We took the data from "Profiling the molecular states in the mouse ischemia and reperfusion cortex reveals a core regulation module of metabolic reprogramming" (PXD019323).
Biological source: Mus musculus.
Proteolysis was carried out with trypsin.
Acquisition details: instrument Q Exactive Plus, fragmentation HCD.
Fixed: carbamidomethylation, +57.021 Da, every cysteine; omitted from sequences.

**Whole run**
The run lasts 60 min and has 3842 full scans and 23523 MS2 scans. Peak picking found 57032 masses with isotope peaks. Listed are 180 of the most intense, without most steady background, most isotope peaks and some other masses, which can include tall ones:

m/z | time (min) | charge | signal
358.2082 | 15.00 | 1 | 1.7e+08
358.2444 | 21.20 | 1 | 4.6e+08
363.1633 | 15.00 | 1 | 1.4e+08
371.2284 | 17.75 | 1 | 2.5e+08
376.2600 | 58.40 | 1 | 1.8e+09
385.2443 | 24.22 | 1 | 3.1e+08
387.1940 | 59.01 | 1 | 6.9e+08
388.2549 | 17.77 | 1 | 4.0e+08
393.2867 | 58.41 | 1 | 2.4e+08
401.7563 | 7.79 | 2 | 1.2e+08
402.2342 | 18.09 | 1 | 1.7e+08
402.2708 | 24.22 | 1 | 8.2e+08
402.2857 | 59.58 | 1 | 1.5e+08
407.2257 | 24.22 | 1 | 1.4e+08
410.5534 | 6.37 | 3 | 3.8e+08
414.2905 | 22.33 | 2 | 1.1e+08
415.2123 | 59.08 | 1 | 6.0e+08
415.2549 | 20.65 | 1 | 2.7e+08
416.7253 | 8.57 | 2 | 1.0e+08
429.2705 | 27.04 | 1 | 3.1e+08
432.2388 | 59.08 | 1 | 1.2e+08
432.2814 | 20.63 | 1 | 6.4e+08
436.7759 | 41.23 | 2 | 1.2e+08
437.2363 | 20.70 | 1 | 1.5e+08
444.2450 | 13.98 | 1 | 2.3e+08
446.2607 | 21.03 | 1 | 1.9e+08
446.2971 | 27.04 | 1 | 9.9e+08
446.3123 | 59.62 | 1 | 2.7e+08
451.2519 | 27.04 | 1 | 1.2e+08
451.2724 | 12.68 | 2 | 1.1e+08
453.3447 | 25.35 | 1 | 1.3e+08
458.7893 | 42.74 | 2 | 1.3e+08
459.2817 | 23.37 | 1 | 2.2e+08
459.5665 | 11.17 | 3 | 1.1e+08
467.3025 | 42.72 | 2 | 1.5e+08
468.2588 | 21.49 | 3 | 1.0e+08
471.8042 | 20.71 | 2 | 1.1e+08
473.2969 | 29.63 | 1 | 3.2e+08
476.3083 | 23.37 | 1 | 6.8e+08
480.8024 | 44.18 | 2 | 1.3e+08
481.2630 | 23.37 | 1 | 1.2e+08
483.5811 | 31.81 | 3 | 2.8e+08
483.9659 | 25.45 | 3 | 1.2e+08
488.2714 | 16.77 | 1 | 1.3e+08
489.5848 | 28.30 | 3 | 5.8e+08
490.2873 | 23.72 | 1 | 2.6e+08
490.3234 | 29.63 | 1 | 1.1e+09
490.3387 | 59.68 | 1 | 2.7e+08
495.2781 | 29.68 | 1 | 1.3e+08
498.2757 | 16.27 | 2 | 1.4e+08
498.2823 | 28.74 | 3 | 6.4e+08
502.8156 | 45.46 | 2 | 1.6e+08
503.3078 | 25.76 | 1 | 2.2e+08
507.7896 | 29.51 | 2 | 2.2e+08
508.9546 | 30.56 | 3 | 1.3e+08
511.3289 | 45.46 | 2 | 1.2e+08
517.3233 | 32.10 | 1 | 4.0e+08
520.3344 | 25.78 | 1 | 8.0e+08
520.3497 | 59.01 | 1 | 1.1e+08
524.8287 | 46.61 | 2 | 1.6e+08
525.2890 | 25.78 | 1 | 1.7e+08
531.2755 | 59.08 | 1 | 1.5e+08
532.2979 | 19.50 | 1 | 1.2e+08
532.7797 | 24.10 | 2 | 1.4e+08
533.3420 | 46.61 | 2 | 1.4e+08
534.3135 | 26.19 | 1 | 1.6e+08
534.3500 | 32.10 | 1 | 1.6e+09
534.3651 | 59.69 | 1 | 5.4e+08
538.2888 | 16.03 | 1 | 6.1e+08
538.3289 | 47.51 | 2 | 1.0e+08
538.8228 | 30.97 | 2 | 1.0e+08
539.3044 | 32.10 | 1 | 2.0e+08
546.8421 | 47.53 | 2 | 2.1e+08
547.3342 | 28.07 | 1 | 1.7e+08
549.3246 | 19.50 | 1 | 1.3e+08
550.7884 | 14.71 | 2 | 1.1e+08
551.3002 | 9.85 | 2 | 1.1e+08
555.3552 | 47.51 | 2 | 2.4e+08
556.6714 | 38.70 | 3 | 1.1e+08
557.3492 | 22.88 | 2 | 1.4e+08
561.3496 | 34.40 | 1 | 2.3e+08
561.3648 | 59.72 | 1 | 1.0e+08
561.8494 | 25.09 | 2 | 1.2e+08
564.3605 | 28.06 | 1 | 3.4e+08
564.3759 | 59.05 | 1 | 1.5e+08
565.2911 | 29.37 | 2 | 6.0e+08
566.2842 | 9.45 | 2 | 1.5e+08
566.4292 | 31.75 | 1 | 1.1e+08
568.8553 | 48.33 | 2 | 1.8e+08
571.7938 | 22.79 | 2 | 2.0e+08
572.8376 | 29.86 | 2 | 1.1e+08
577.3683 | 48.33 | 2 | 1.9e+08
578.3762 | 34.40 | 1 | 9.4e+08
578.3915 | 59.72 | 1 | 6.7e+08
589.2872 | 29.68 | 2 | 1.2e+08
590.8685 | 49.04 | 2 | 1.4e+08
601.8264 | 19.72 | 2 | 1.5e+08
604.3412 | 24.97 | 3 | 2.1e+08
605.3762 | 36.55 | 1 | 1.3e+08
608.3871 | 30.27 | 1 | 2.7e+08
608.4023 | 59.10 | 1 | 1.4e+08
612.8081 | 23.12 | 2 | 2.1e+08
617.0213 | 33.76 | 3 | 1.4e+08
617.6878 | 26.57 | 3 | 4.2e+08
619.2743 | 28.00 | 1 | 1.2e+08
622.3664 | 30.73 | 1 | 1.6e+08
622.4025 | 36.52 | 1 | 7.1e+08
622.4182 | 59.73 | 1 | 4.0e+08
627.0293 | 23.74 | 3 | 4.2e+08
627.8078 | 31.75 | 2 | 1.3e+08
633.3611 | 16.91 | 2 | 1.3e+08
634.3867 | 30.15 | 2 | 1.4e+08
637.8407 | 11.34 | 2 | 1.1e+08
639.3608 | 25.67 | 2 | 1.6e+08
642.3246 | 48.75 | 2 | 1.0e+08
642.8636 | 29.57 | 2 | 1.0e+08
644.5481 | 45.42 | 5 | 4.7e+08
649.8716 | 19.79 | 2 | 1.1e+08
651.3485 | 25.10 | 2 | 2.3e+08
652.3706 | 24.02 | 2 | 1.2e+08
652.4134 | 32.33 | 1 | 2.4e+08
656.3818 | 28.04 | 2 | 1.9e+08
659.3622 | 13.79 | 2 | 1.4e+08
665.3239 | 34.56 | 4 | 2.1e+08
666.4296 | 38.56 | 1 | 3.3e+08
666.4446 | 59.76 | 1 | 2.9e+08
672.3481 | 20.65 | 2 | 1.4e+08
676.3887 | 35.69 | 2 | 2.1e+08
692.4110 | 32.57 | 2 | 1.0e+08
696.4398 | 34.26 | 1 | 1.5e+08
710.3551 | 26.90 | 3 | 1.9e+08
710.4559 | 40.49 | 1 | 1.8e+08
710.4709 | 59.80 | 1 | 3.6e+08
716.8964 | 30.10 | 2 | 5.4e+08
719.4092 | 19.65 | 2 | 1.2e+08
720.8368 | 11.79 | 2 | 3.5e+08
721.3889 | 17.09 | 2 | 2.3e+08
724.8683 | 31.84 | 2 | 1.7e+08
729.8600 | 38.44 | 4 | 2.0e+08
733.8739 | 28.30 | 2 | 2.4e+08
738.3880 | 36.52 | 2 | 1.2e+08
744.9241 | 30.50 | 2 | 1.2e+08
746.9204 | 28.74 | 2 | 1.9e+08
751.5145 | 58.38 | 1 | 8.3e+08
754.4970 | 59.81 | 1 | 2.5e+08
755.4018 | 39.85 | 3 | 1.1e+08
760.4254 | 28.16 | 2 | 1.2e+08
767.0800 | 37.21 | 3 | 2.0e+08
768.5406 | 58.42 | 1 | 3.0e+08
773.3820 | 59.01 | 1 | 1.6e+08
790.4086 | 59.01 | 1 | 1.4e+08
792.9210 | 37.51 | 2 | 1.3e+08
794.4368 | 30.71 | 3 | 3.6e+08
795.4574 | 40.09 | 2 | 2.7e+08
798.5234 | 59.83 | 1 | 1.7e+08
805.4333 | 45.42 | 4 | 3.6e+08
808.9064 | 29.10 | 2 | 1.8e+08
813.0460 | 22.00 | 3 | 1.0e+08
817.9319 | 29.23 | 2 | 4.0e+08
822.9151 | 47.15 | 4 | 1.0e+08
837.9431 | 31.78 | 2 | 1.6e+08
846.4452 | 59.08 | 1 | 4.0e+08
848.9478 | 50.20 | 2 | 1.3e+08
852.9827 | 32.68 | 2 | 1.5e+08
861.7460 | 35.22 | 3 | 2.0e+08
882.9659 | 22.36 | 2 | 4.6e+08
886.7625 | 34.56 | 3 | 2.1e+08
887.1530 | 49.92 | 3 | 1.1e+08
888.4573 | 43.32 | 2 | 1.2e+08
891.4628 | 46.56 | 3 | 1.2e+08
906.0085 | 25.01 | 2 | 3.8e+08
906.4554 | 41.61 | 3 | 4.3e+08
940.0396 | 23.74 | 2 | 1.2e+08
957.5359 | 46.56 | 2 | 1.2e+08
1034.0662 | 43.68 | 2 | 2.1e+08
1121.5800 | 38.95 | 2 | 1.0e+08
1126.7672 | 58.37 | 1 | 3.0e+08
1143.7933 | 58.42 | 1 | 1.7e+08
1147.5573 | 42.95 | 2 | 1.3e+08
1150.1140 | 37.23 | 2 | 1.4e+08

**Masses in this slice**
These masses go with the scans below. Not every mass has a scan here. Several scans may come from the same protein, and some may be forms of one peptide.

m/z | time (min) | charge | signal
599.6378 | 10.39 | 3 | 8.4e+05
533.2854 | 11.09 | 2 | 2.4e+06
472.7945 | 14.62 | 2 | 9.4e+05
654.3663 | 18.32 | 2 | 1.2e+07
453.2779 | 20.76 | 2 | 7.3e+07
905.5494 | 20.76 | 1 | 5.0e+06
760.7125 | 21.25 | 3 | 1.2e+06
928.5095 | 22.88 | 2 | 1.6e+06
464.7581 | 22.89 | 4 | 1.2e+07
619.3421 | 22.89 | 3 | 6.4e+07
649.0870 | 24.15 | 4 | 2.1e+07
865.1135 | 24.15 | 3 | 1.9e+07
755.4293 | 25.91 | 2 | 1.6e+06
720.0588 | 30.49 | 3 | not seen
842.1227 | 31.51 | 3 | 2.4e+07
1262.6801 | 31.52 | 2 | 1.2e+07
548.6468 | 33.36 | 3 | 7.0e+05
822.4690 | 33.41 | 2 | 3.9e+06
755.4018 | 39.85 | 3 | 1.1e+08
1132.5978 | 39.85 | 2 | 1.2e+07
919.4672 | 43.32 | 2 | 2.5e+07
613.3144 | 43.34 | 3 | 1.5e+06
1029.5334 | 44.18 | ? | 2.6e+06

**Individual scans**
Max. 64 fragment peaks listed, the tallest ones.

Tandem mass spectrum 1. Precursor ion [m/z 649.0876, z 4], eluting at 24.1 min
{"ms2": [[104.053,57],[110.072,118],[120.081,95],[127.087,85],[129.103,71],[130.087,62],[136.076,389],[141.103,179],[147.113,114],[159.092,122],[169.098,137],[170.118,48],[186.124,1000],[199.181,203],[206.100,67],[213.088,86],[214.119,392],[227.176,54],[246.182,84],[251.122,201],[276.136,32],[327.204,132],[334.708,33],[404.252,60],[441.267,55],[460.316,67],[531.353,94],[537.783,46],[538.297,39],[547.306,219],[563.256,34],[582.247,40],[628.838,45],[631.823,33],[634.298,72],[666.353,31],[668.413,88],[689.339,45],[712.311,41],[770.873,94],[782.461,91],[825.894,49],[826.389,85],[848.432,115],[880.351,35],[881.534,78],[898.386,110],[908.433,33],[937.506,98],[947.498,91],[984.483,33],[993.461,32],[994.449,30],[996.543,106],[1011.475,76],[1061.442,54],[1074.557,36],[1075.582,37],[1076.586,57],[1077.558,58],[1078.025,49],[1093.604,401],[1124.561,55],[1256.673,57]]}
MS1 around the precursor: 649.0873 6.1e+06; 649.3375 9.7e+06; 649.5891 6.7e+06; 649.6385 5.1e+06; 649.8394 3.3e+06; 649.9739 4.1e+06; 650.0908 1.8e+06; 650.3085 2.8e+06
Top hit: NVIIWGNHSSTQYPDVNHAK[+86.0368]VK
Reliability: good, 90%
Competing matches: none close
Source protein: Malate dehydrogenase, cytoplasmic (Mdh1, P14152)
Assignments:
147.113 → y(1)
246.182 → y(2)
460.316 → y(3)
531.353 → y(4)
668.413 → y(5)
334.708 → y(5)^2+
782.461 → y(6)
881.534 → y(7)
441.267 → y(7)^2+
996.543 → y(8)
1093.604 → y(9)
547.306 → y(9)^2+
1256.673 → y(10)
628.838 → y(10)^2+
984.483 → y(17)^2+
214.119 → b(2)
327.204 → b(3)
129.103 → y(1)-H2O
130.087 → y(1)-NH3
1075.582 → y(9)-H2O
1076.586 → y(9)-NH3
538.297 → y(9)-H2O^2+
186.124 → a(2)
199.181 → int II-CO
213.088 → int PD
227.176 → int II
563.256 → int PDVNH
634.298 → int PDVNHA
110.072 → imm H
136.076 → imm Y
159.092 → imm W

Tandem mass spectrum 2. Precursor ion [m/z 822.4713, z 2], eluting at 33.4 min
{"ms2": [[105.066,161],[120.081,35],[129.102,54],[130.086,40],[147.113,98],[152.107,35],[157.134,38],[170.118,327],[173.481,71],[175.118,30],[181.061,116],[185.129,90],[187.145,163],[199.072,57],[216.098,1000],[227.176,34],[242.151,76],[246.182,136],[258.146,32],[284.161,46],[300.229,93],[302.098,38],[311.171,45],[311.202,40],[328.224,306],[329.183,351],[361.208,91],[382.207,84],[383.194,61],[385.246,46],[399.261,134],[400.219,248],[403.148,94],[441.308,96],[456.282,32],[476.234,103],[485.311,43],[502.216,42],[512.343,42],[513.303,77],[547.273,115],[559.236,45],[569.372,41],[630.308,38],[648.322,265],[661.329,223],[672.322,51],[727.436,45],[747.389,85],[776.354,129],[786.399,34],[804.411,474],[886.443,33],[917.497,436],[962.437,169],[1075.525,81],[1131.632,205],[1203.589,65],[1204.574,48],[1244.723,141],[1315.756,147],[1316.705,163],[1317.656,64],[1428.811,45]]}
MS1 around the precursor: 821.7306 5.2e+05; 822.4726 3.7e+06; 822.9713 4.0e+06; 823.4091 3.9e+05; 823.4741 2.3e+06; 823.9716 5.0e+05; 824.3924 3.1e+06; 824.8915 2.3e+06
Top hit: SQIALK[+86.0368]LGVTADDVK
Reliability: good, 90%
Competing matches: none close
Source protein: Malate dehydrogenase, cytoplasmic (Mdh1, P14152)
Assignments:
147.113 → y(1)
246.182 → y(2)
361.208 → y(3)
476.234 → y(4)
547.273 → y(5)
648.322 → y(6)
747.389 → y(7)
804.411 → y(8)
917.497 → y(9)
1131.632 → y(10)
1244.723 → y(11)
1315.756 → y(12)
216.098 → b(2)
329.183 → b(3)
400.219 → b(4)
513.303 → b(5)
727.436 → b(6)
129.102 → y(1)-H2O
130.086 → y(1)-NH3
630.308 → y(6)-H2O
786.399 → y(8)-H2O
199.072 → b(2)-NH3
311.171 → b(3)-H2O
382.207 → b(4)-H2O
383.194 → b(4)-NH3
485.311 → a(5)
157.134 → int IA-CO
185.129 → int IA
242.151 → int QI
258.146 → int GVT
300.229 → int LK[+86.0368]-CO
302.098 → int ADD
328.224 → int LK[+86.0368]
385.246 → int K[+86.0368]LG
399.261 → int ALK[+86.0368]
403.148 → int TADD
441.308 → int LK[+86.0368]L
512.343 → int IALK[+86.0368]

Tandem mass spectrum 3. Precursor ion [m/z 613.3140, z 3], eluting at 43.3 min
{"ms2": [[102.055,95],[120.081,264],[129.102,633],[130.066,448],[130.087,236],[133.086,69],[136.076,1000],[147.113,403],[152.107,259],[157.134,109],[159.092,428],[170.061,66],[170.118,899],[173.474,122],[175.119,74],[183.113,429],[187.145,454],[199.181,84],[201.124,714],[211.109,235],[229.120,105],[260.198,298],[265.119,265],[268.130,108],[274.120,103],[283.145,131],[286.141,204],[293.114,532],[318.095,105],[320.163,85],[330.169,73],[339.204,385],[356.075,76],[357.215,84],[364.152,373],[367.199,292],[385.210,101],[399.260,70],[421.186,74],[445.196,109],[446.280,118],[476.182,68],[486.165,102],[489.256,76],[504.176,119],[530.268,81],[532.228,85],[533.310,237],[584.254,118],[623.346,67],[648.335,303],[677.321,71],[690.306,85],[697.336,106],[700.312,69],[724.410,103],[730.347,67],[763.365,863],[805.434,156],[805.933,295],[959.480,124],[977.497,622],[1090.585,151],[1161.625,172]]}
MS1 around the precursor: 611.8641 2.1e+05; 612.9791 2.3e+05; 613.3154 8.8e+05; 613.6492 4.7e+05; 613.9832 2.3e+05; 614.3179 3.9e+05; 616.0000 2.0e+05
Top hit: EVGVYEALK[+86.0368]DDSWLK
Reliability: good, 90%
Competing matches: none close
Source protein: Malate dehydrogenase, cytoplasmic (Mdh1, P14152)
Assignments:
147.113 → y(1)
260.198 → y(2)
446.280 → y(3)
533.310 → y(4)
648.335 → y(5)
763.365 → y(6)
977.497 → y(7)
489.256 → y(7)^2+
1090.585 → y(8)
1161.625 → y(9)
229.120 → b(2)
286.141 → b(3)
385.210 → b(4)
677.321 → b(6)
129.102 → y(1)-H2O
130.087 → y(1)-NH3
959.480 → y(7)-H2O
211.109 → b(2)-H2O
268.130 → b(3)-H2O
367.199 → b(4)-H2O
530.268 → b(5)-H2O
730.347 → b(7)-H2O
102.055 → a(1)
201.124 → a(2)
357.215 → a(4)
265.119 → int YE-CO
274.120 → int SW
293.114 → int YE
318.095 → int DDS
320.163 → int GVY
330.169 → int K[+86.0368]D
364.152 → int YEA
399.260 → int ALK[+86.0368]
445.196 → int K[+86.0368]DD
504.176 → int DDSW
532.228 → int K[+86.0368]DDS
136.076 → imm Y
159.092 → imm W

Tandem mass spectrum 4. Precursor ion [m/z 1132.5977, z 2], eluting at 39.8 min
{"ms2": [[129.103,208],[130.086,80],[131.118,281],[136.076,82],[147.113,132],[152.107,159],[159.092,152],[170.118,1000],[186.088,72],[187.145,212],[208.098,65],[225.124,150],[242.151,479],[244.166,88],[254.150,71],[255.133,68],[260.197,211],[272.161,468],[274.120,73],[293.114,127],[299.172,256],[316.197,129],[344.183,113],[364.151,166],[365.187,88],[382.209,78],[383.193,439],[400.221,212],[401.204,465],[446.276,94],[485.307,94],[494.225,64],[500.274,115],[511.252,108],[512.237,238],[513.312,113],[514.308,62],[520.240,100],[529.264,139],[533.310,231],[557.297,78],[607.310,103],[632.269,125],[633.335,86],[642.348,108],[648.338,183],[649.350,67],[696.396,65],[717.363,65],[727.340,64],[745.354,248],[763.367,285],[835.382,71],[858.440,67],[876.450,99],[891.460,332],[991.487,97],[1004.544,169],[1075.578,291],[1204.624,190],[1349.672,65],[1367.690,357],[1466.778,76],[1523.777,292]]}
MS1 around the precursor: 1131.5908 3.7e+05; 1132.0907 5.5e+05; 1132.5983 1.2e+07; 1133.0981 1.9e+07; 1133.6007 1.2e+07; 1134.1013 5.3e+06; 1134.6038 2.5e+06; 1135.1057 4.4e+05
Relative to scan 3, this peptide measures about 426.26 Da heavier. The peaks in common include scan 3's y(1), y(2), y(3), y(4), y(5) and y(6).
Top hit: LQGK[+86.0368]EVGVYEALKDDSWLK
Reliability: good, 90%
Competing matches: none close
Source protein: Malate dehydrogenase, cytoplasmic (Mdh1, P14152)
Assignments:
147.113 → y(1)
260.197 → y(2)
446.276 → y(3)
533.310 → y(4)
648.338 → y(5)
763.367 → y(6)
891.460 → y(7)
1004.544 → y(8)
1075.578 → y(9)
1204.624 → y(10)
1367.690 → y(11)
1523.777 → y(13)
876.450 → y(15)^2+
242.151 → b(2)
299.172 → b(3)
642.348 → b(5)
129.103 → y(1)-H2O
130.086 → y(1)-NH3
745.354 → y(6)-H2O
1349.672 → y(11)-H2O
225.124 → b(2)-NH3
186.088 → int QG
244.166 → int GK[+86.0368]-CO
272.161 → int GK[+86.0368]
274.120 → int SW
293.114 → int YE
344.183 → int K[+86.0368]E
364.151 → int YEA
383.193 → int GK[+86.0368]E-H2O
400.221 → int QGK[+86.0368]
401.204 → int GK[+86.0368]E
500.274 → int GK[+86.0368]EV
529.264 → int QGK[+86.0368]E
136.076 → imm Y
159.092 → imm W

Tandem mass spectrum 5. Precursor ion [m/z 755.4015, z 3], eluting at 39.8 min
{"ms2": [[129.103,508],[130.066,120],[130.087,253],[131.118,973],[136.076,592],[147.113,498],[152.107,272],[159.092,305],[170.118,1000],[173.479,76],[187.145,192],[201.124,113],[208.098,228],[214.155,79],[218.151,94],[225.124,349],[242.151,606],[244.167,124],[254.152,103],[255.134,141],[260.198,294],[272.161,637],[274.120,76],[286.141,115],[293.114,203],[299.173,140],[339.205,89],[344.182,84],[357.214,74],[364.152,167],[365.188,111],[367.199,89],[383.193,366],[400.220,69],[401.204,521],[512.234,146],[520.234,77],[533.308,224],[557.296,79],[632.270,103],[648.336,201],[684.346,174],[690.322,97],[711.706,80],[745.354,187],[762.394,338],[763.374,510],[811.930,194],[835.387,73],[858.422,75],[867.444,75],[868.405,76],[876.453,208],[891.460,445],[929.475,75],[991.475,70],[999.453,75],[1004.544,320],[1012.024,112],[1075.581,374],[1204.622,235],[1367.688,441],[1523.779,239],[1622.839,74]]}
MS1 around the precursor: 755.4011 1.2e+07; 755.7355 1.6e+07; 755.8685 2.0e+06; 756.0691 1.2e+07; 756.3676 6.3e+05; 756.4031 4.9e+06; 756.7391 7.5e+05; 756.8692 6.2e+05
The same neutral mass as scan 4, at another charge and at about the same time. Recurring here: scan 4's y(5), y(7), y(8), y(9), y(10), y(11), y(13) and y(15)^2+.
Top hit: LQGK[+86.0368]EVGVYEALKDDSWLK
Reliability: good, 90%
Competing matches: none close
Source protein: Malate dehydrogenase, cytoplasmic (Mdh1, P14152)
Assignments:
147.113 → y(1)
260.198 → y(2)
533.308 → y(4)
648.336 → y(5)
891.460 → y(7)
1004.544 → y(8)
1075.581 → y(9)
1204.622 → y(10)
1367.688 → y(11)
684.346 → y(11)^2+
1523.779 → y(13)
762.394 → y(13)^2+
1622.839 → y(14)
811.930 → y(14)^2+
876.453 → y(15)^2+
1012.024 → y(17)^2+
242.151 → b(2)
299.173 → b(3)
129.103 → y(1)-H2O
130.087 → y(1)-NH3
745.354 → y(6)-H2O
867.444 → y(15)-H2O^2+
225.124 → b(2)-NH3
214.155 → a(2)
244.167 → int GK[+86.0368]-CO
272.161 → int GK[+86.0368]
274.120 → int SW
286.141 → int EVG
293.114 → int YE
344.182 → int K[+86.0368]E
357.214 → int LKD
364.152 → int YEA
383.193 → int GK[+86.0368]E-H2O
400.220 → int QGK[+86.0368]
401.204 → int GK[+86.0368]E
136.076 → imm Y
159.092 → imm W

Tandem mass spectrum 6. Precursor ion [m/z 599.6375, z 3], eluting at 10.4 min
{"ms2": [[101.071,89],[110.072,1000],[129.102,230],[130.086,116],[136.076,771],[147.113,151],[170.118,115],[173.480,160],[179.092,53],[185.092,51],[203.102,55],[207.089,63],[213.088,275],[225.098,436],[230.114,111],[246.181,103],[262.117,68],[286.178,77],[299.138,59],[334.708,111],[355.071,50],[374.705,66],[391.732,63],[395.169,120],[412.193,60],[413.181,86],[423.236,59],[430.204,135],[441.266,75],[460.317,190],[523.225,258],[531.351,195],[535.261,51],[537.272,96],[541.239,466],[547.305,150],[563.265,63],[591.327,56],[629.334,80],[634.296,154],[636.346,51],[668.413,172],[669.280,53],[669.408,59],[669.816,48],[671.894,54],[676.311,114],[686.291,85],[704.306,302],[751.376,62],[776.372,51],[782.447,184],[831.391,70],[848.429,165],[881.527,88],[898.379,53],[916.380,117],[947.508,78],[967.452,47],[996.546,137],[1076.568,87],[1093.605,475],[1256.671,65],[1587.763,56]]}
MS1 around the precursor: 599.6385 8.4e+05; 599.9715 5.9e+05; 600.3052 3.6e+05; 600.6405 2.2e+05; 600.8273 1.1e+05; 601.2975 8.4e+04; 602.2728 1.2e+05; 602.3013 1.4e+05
Against scan 1, the neutral mass is about 796.43 Da lighter. Recurring here: scan 1's y(5)^2+, y(6), y(7), y(7)^2+, y(8), y(9), y(9)^2+ and y(10).
Top hit: HSSTQYPDVNHAK[+86.0368]VK
Reliability: good, 90%
Competing matches: none close
Source protein: Malate dehydrogenase, cytoplasmic (Mdh1, P14152)
Assignments:
147.113 → y(1)
246.181 → y(2)
460.317 → y(3)
531.351 → y(4)
668.413 → y(5)
334.708 → y(5)^2+
782.447 → y(6)
391.732 → y(6)^2+
881.527 → y(7)
441.266 → y(7)^2+
996.546 → y(8)
1093.605 → y(9)
547.305 → y(9)^2+
1256.671 → y(10)
225.098 → b(2)
413.181 → b(4)
207.089 → b(4)^2+
541.239 → b(5)
704.306 → b(6)
916.380 → b(8)
776.372 → b(13)^2+
129.102 → y(1)-H2O
130.086 → y(1)-NH3
1076.568 → y(9)-NH3
395.169 → b(4)-H2O
523.225 → b(5)-H2O
262.117 → b(5)-H2O^2+
686.291 → b(6)-H2O
898.379 → b(8)-H2O
676.311 → a(6)
185.092 → int PD-CO
213.088 → int PD
230.114 → int TQ
286.178 → int AK[+86.0368]
423.236 → int HAK[+86.0368]
634.296 → int PDVNHA
101.071 → imm Q
110.072 → imm H
136.076 → imm Y

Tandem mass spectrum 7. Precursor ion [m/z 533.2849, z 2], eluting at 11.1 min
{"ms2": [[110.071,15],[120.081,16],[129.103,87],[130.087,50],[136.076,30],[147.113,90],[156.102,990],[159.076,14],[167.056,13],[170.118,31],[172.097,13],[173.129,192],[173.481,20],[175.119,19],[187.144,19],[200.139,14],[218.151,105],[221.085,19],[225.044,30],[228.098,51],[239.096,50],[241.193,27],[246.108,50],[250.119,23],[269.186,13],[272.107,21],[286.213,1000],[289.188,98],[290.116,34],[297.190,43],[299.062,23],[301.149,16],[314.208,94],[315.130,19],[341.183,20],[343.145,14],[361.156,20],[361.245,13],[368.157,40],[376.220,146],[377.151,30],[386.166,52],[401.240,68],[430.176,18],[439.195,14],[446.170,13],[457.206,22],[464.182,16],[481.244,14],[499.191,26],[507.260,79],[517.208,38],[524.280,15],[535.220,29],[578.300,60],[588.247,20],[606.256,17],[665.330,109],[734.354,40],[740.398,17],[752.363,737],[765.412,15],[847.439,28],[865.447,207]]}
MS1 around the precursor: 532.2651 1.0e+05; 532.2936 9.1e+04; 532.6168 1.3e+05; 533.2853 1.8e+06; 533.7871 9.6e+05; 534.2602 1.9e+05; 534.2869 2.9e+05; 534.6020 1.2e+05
Top hit: K[+72.0211]LSSAMSAAK
Reliability: good, 90%
Competing matches: none close
Source protein: Malate dehydrogenase, cytoplasmic (Mdh1, P14152)
Assignments:
147.113 → y(1)
218.151 → y(2)
289.188 → y(3)
376.220 → y(4)
507.260 → y(5)
578.300 → y(6)
665.330 → y(7)
752.363 → y(8)
865.447 → y(9)
314.208 → b(2)
401.240 → b(3)
129.103 → y(1)-H2O
130.087 → y(1)-NH3
200.139 → y(2)-H2O
734.354 → y(8)-H2O
847.439 → y(9)-H2O
173.129 → a(1)
286.213 → a(2)
524.280 → p-H2O^2+
159.076 → int SA
228.098 → int SSA-H2O
246.108 → int SSA
272.107 → int SAM-H2O
290.116 → int SAM
361.156 → int AMSA
377.151 → int SSAM

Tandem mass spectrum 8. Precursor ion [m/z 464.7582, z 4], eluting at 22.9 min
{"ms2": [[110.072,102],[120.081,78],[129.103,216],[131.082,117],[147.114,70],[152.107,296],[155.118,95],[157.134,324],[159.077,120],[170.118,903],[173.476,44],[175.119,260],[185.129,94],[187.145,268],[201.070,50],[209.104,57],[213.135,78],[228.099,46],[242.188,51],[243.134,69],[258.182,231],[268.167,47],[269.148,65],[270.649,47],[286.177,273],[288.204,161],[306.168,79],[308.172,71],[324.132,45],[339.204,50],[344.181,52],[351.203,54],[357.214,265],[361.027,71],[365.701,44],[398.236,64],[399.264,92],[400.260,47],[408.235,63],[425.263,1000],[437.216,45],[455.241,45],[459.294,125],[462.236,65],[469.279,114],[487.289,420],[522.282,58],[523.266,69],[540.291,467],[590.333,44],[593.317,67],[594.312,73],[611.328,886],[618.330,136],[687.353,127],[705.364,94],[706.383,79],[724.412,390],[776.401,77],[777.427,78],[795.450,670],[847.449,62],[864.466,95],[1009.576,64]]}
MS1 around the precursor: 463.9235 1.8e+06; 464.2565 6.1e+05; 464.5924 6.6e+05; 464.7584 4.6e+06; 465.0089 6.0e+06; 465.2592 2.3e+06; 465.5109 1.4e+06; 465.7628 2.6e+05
Top hit: KLSSAMSAAK[+86.0368]AIADHIR
Reliability: good, 90%
Competing matches: none close
Source protein: Malate dehydrogenase, cytoplasmic (Mdh1, P14152)
Assignments:
175.119 → y(1)
288.204 → y(2)
425.263 → y(3)
213.135 → y(3)^2+
540.291 → y(4)
270.649 → y(4)^2+
611.328 → y(5)
306.168 → y(5)^2+
724.412 → y(6)
795.450 → y(7)
1009.576 → y(8)
864.466 → y(16)^2+
242.188 → b(2)
487.289 → b(5)
618.330 → b(6)
705.364 → b(7)
776.401 → b(8)
408.235 → y(3)-NH3
522.282 → y(4)-H2O
523.266 → y(4)-NH3
593.317 → y(5)-H2O
469.279 → b(5)-H2O
687.353 → b(7)-H2O
344.181 → b(7)-H2O^2+
459.294 → a(5)
590.333 → a(6)
131.082 → int SA-CO
157.134 → int AI-CO
159.077 → int SA
185.129 → int AI
258.182 → int AK[+86.0368]-CO
286.177 → int AK[+86.0368]
324.132 → int ADH
357.214 → int AAK[+86.0368]
399.264 → int K[+86.0368]AI
437.216 → int IADH
110.072 → imm H

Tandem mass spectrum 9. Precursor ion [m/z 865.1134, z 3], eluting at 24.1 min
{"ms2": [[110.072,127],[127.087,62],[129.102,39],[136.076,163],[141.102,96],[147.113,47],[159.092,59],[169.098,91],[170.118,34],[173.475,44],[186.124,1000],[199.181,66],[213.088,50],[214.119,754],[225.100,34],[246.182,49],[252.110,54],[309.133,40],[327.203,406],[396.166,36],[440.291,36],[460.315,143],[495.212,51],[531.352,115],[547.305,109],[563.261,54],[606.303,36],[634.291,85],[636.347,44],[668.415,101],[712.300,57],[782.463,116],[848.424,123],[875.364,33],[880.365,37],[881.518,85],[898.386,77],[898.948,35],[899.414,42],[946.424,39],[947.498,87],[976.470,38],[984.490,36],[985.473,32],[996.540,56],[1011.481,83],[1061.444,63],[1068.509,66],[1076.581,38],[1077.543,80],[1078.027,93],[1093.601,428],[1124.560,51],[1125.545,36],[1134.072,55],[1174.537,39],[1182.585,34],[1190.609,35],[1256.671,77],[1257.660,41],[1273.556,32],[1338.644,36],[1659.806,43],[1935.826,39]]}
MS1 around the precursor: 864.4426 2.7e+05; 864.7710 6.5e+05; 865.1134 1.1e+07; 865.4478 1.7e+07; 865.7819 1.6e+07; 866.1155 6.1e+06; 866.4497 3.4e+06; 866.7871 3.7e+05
Same neutral mass as scan 1, at another charge and at about the same time. Recurring here: scan 1's y(5), y(6), y(7), y(8), y(9), y(9)^2+, y(10) and y(17)^2+.
Top hit: NVIIWGNHSSTQYPDVNHAK[+86.0368]VK
Reliability: good, 90%
Competing matches: none close
Source protein: Malate dehydrogenase, cytoplasmic (Mdh1, P14152)
Assignments:
147.113 → y(1)
246.182 → y(2)
460.315 → y(3)
531.352 → y(4)
668.415 → y(5)
782.463 → y(6)
881.518 → y(7)
996.540 → y(8)
1093.601 → y(9)
547.305 → y(9)^2+
1256.671 → y(10)
1659.806 → y(14)
898.948 → y(15)^2+
984.490 → y(17)^2+
1077.543 → y(18)^2+
1134.072 → y(19)^2+
1190.609 → y(20)^2+
214.119 → b(2)
327.203 → b(3)
440.291 → b(4)
129.102 → y(1)-H2O
1076.581 → y(9)-NH3
1068.509 → y(18)-H2O^2+
1125.545 → y(19)-NH3^2+
186.124 → a(2)
213.088 → int PD
225.100 → int HS
252.110 → int NH
309.133 → int GNH
396.166 → int GNHS
495.212 → int WGNH
563.261 → int PDVNH
634.291 → int PDVNHA
110.072 → imm H
136.076 → imm Y
159.092 → imm W

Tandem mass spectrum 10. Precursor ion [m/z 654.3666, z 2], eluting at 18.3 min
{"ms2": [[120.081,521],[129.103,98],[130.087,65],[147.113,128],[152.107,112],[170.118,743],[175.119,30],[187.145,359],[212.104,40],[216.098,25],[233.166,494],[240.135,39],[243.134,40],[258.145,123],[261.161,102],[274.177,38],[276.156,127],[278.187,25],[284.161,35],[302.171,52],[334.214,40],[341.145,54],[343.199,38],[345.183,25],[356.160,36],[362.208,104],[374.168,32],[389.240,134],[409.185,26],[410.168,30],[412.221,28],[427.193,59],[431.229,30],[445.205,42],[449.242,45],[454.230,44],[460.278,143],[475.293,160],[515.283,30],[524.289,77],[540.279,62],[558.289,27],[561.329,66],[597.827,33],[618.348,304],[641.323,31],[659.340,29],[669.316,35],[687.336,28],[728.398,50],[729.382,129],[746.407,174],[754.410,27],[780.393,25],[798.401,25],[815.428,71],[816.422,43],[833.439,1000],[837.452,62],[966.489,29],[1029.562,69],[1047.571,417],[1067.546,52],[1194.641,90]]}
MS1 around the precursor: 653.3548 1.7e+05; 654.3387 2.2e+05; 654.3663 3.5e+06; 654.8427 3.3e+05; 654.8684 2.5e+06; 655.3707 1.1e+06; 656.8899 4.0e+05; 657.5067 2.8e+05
Top hit: IFK[+86.0368]SQGTALEK
Reliability: good, 90%
Competing matches: none close
Source protein: Malate dehydrogenase, cytoplasmic (Mdh1, P14152)
Assignments:
147.113 → y(1)
276.156 → y(2)
389.240 → y(3)
460.278 → y(4)
561.329 → y(5)
618.348 → y(6)
746.407 → y(7)
833.439 → y(8)
1047.571 → y(9)
524.289 → y(9)^2+
1194.641 → y(10)
597.827 → y(10)^2+
261.161 → b(2)
475.293 → b(3)
129.103 → y(1)-H2O
130.087 → y(1)-NH3
258.145 → y(2)-H2O
728.398 → y(7)-H2O
815.428 → y(8)-H2O
1029.562 → y(9)-H2O
515.283 → y(9)-H2O^2+
233.166 → a(2)
216.098 → int SQ
243.134 → int LE
274.177 → int K[+86.0368]S-CO
284.161 → int K[+86.0368]S-H2O
302.171 → int K[+86.0368]S
334.214 → int FK[+86.0368]-CO
343.199 → int GTAL
362.208 → int FK[+86.0368]
374.168 → int SQGT
431.229 → int FK[+86.0368]S-H2O
449.242 → int FK[+86.0368]S
120.081 → imm F

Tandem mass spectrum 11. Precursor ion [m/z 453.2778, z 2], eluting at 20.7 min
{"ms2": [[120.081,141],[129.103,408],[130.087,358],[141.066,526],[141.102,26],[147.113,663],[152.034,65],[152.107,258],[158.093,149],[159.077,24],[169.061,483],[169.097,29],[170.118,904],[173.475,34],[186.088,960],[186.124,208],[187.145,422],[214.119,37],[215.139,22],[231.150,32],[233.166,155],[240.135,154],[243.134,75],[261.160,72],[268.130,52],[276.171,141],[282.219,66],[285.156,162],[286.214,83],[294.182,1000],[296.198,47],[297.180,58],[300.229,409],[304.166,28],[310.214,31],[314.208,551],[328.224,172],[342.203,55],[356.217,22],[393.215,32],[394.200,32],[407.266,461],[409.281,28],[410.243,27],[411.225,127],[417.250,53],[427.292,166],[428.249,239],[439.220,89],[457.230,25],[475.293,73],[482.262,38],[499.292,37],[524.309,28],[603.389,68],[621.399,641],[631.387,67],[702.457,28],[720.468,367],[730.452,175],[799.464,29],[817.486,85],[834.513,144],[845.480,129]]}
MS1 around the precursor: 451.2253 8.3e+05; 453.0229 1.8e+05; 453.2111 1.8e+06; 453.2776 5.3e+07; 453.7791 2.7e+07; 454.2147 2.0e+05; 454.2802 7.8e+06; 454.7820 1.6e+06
Top hit: ANVK[+86.0368]IFK
Reliability: good, 90%
Competing matches: none close
Source protein: Malate dehydrogenase, cytoplasmic (Mdh1, P14152)
Assignments:
147.113 → y(1)
294.182 → y(2)
407.266 → y(3)
621.399 → y(4)
720.468 → y(5)
834.513 → y(6)
186.088 → b(2)
285.156 → b(3)
499.292 → b(4)
129.103 → y(1)-H2O
130.087 → y(1)-NH3
276.171 → y(2)-H2O
603.389 → y(4)-H2O
817.486 → y(6)-NH3
169.061 → b(2)-NH3
268.130 → b(3)-NH3
482.262 → b(4)-NH3
158.093 → a(2)
186.124 → int NV-CO
214.119 → int NV
233.166 → int IF-CO
261.160 → int IF
286.214 → int VK[+86.0368]-CO
300.229 → int K[+86.0368]I-CO
314.208 → int VK[+86.0368]
328.224 → int K[+86.0368]I
427.292 → int VK[+86.0368]I
428.249 → int NVK[+86.0368]
475.293 → int K[+86.0368]IF
120.081 → imm F

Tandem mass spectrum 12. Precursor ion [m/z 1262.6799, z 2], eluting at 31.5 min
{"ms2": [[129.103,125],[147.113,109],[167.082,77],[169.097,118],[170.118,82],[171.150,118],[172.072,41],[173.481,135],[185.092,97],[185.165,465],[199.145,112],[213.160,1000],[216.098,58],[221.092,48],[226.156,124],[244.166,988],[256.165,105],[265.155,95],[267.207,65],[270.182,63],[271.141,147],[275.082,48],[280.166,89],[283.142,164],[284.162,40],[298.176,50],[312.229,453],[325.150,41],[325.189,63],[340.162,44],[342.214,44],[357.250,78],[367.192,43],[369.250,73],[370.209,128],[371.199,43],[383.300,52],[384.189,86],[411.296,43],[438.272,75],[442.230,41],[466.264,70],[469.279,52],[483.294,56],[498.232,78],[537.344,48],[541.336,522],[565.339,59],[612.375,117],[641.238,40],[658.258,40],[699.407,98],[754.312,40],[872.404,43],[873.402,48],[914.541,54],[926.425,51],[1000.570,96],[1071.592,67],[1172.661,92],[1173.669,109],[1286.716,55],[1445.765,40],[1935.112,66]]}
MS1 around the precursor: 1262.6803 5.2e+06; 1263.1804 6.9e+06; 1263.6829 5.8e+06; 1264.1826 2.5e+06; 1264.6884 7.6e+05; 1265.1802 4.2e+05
Top hit: VIVVGNPANTNCLTASK[+86.0368]SAPSIPK
Reliability: good, 85%
Competing matches: none close
Source protein: Malate dehydrogenase, cytoplasmic (Mdh1, P14152)
Assignments:
147.113 → y(1)
244.166 → y(2)
357.250 → y(3)
541.336 → y(5)
612.375 → y(6)
699.407 → y(7)
1000.570 → y(9)
1071.592 → y(10)
1172.661 → y(11)
1445.765 → y(13)
213.160 → b(2)
312.229 → b(3)
411.296 → b(4)
129.103 → y(1)-H2O
226.156 → y(2)-H2O
565.339 → b(6)-NH3
185.165 → a(2)
383.300 → a(4)
167.082 → int PS-H2O
169.097 → int PA
171.150 → int VV-CO
172.072 → int GN
185.092 → int PS
199.145 → int VV
216.098 → int NT
256.165 → int VVG
271.141 → int VGN
275.082 → int NC
280.166 → int PSI-H2O
283.142 → int NPA
298.176 → int PSI
340.162 → int GNPA
369.250 → int IVVG
370.209 → int VVGN
384.189 → int PANT
498.232 → int PANTN
1173.669 → y(11) iso1

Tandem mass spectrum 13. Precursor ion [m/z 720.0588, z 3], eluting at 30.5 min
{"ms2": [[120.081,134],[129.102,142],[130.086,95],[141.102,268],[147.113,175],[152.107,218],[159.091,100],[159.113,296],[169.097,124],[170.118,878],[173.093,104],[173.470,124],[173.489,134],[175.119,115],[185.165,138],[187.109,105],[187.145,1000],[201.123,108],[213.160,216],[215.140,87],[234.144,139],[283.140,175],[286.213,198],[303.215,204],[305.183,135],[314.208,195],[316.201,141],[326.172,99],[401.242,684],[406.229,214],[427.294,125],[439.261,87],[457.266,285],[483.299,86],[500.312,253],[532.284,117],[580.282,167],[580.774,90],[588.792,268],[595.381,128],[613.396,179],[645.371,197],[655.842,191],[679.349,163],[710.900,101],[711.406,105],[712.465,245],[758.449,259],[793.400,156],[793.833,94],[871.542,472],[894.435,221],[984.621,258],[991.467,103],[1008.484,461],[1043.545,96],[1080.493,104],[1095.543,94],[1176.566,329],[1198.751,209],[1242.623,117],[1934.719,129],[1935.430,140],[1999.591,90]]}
Top hit: SVK[+86.0368]VIVVGNPANTNCLTASK
Reliability: good, 90%
Competing matches: none close
Source protein: Malate dehydrogenase, cytoplasmic (Mdh1, P14152)
Assignments:
147.113 → y(1)
234.144 → y(2)
305.183 → y(3)
406.229 → y(4)
679.349 → y(6)
793.400 → y(7)
894.435 → y(8)
1008.484 → y(9)
1176.566 → y(11)
588.792 → y(11)^2+
187.109 → b(2)
401.242 → b(3)
201.123 → b(3)^2+
500.312 → b(4)
613.396 → b(5)
712.465 → b(6)
129.102 → y(1)-H2O
130.086 → y(1)-NH3
991.467 → y(9)-NH3
580.282 → y(11)-NH3^2+
169.097 → b(2)-H2O
595.381 → b(5)-H2O
159.113 → a(2)
283.140 → int NPA
427.294 → int K[+86.0368]VI

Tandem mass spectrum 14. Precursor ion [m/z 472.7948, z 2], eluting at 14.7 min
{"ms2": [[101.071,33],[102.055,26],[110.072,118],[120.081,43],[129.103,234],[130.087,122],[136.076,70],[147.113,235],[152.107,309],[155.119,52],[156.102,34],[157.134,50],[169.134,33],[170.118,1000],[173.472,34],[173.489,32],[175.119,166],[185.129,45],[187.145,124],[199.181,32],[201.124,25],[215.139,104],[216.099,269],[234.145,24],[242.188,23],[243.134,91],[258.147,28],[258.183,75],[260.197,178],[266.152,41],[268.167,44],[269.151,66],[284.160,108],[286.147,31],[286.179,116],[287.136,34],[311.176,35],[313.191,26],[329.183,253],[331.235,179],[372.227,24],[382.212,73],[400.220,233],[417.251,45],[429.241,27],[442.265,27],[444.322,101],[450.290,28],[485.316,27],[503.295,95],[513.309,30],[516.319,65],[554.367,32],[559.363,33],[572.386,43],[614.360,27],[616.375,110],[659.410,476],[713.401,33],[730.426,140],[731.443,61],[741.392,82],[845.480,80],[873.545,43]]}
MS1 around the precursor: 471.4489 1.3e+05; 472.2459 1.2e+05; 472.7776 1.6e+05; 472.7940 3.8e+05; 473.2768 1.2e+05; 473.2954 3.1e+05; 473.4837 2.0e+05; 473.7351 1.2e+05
Top hit: AK[+86.0368]SQIALK
Reliability: good, 90%
Competing matches: none close
Source protein: Malate dehydrogenase, cytoplasmic (Mdh1, P14152)
Assignments:
147.113 → y(1)
260.197 → y(2)
331.235 → y(3)
444.322 → y(4)
572.386 → y(5)
659.410 → y(6)
873.545 → y(7)
286.179 → b(2)
614.360 → b(5)
129.103 → y(1)-H2O
130.087 → y(1)-NH3
242.188 → y(2)-H2O
268.167 → b(2)-H2O
269.151 → b(2)-NH3
258.183 → a(2)
313.191 → int QIA
329.183 → int SQI
400.220 → int SQIA
101.071 → imm Q

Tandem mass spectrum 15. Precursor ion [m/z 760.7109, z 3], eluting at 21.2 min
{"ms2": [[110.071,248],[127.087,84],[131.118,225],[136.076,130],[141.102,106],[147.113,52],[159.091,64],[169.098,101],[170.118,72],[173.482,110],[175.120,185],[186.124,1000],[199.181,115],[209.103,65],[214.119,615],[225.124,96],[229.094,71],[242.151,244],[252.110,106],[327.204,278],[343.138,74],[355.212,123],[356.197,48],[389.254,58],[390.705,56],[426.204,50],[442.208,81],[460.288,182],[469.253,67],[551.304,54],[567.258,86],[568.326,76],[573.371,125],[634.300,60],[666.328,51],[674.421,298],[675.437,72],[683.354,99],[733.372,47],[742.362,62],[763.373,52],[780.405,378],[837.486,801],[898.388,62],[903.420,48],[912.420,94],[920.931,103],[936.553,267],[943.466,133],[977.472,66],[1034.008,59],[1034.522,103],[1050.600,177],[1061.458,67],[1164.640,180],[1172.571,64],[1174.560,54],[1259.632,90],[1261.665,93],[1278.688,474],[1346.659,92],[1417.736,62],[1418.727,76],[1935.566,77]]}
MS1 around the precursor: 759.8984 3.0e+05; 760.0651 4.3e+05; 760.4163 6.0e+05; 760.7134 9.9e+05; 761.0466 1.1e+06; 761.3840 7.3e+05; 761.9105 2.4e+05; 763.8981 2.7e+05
Against scan 9, this peptide measures about 313.21 Da lighter. Recurring here: scan 9's b(2), b(3) and y(1). Shifted by that mass, divided by the ion's charge: scan 9's y(5) to 355.212 (y(3) here), y(6) to 469.253 (y(4) here), y(9) to 780.405 (y(7) here), y(9)^2+ to 390.705 (y(7)^2+ here), y(10) to 943.466 (y(8) here).
Top hit: NVIIWGNHSSTQYPDVNHAK
Reliability: firm, 99%
Competing matches: none close
Source protein: Malate dehydrogenase, cytoplasmic (Mdh1, P14152)
Assignments:
147.113 → y(1)
355.212 → y(3)
469.253 → y(4)
568.326 → y(5)
683.354 → y(6)
780.405 → y(7)
390.705 → y(7)^2+
943.466 → y(8)
1172.571 → y(10)
1259.632 → y(11)
1346.659 → y(12)
742.362 → y(13)^2+
920.931 → y(16)^2+
977.472 → y(17)^2+
1034.008 → y(18)^2+
214.119 → b(2)
327.204 → b(3)
551.304 → y(5)-NH3
666.328 → y(6)-NH3
763.373 → y(7)-NH3
912.420 → y(16)-NH3^2+
186.124 → a(2)
209.103 → int HA
252.110 → int NH
634.300 → int PDVNHA
110.071 → imm H
136.076 → imm Y
159.091 → imm W

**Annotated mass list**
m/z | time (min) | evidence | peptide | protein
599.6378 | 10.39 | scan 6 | HSSTQYPDVNHAK[+86.0368]VK | Mdh1
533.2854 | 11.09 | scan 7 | K[+72.0211]LSSAMSAAK | Mdh1
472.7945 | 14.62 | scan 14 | AK[+86.0368]SQIALK | Mdh1
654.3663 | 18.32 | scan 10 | IFK[+86.0368]SQGTALEK | Mdh1
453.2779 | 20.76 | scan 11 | ANVK[+86.0368]IFK | Mdh1
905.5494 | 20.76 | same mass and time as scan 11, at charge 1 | ANVK[+86.0368]IFK | Mdh1
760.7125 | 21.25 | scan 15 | NVIIWGNHSSTQYPDVNHAK | Mdh1
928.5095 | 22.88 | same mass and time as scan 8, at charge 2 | KLSSAMSAAK[+86.0368]AIADHIR | Mdh1
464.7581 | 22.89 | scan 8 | KLSSAMSAAK[+86.0368]AIADHIR | Mdh1
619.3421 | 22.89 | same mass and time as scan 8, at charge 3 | KLSSAMSAAK[+86.0368]AIADHIR | Mdh1
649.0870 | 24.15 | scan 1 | NVIIWGNHSSTQYPDVNHAK[+86.0368]VK | Mdh1
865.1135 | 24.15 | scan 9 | NVIIWGNHSSTQYPDVNHAK[+86.0368]VK | Mdh1
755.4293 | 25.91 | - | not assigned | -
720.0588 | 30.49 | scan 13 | SVK[+86.0368]VIVVGNPANTNCLTASK | Mdh1
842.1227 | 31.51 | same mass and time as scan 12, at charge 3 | VIVVGNPANTNCLTASK[+86.0368]SAPSIPK | Mdh1
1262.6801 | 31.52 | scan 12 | VIVVGNPANTNCLTASK[+86.0368]SAPSIPK | Mdh1
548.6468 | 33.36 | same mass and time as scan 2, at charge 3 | SQIALK[+86.0368]LGVTADDVK | Mdh1
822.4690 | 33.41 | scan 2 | SQIALK[+86.0368]LGVTADDVK | Mdh1
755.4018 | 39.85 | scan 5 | LQGK[+86.0368]EVGVYEALKDDSWLK | Mdh1
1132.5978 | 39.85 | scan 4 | LQGK[+86.0368]EVGVYEALKDDSWLK | Mdh1
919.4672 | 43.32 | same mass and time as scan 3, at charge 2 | EVGVYEALK[+86.0368]DDSWLK | Mdh1
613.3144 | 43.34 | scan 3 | EVGVYEALK[+86.0368]DDSWLK | Mdh1
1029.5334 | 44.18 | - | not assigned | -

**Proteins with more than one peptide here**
- Scans 1, 2, 3, 4, 5, 6, 7, 8, 9, 10, 11, 12, 13, 14 and 15: 13 peptides of Malate dehydrogenase, cytoplasmic (Mdh1, P14152). These scans cover residues 104-118, 123-149, 163-220 and 239-255 of its 334 residues.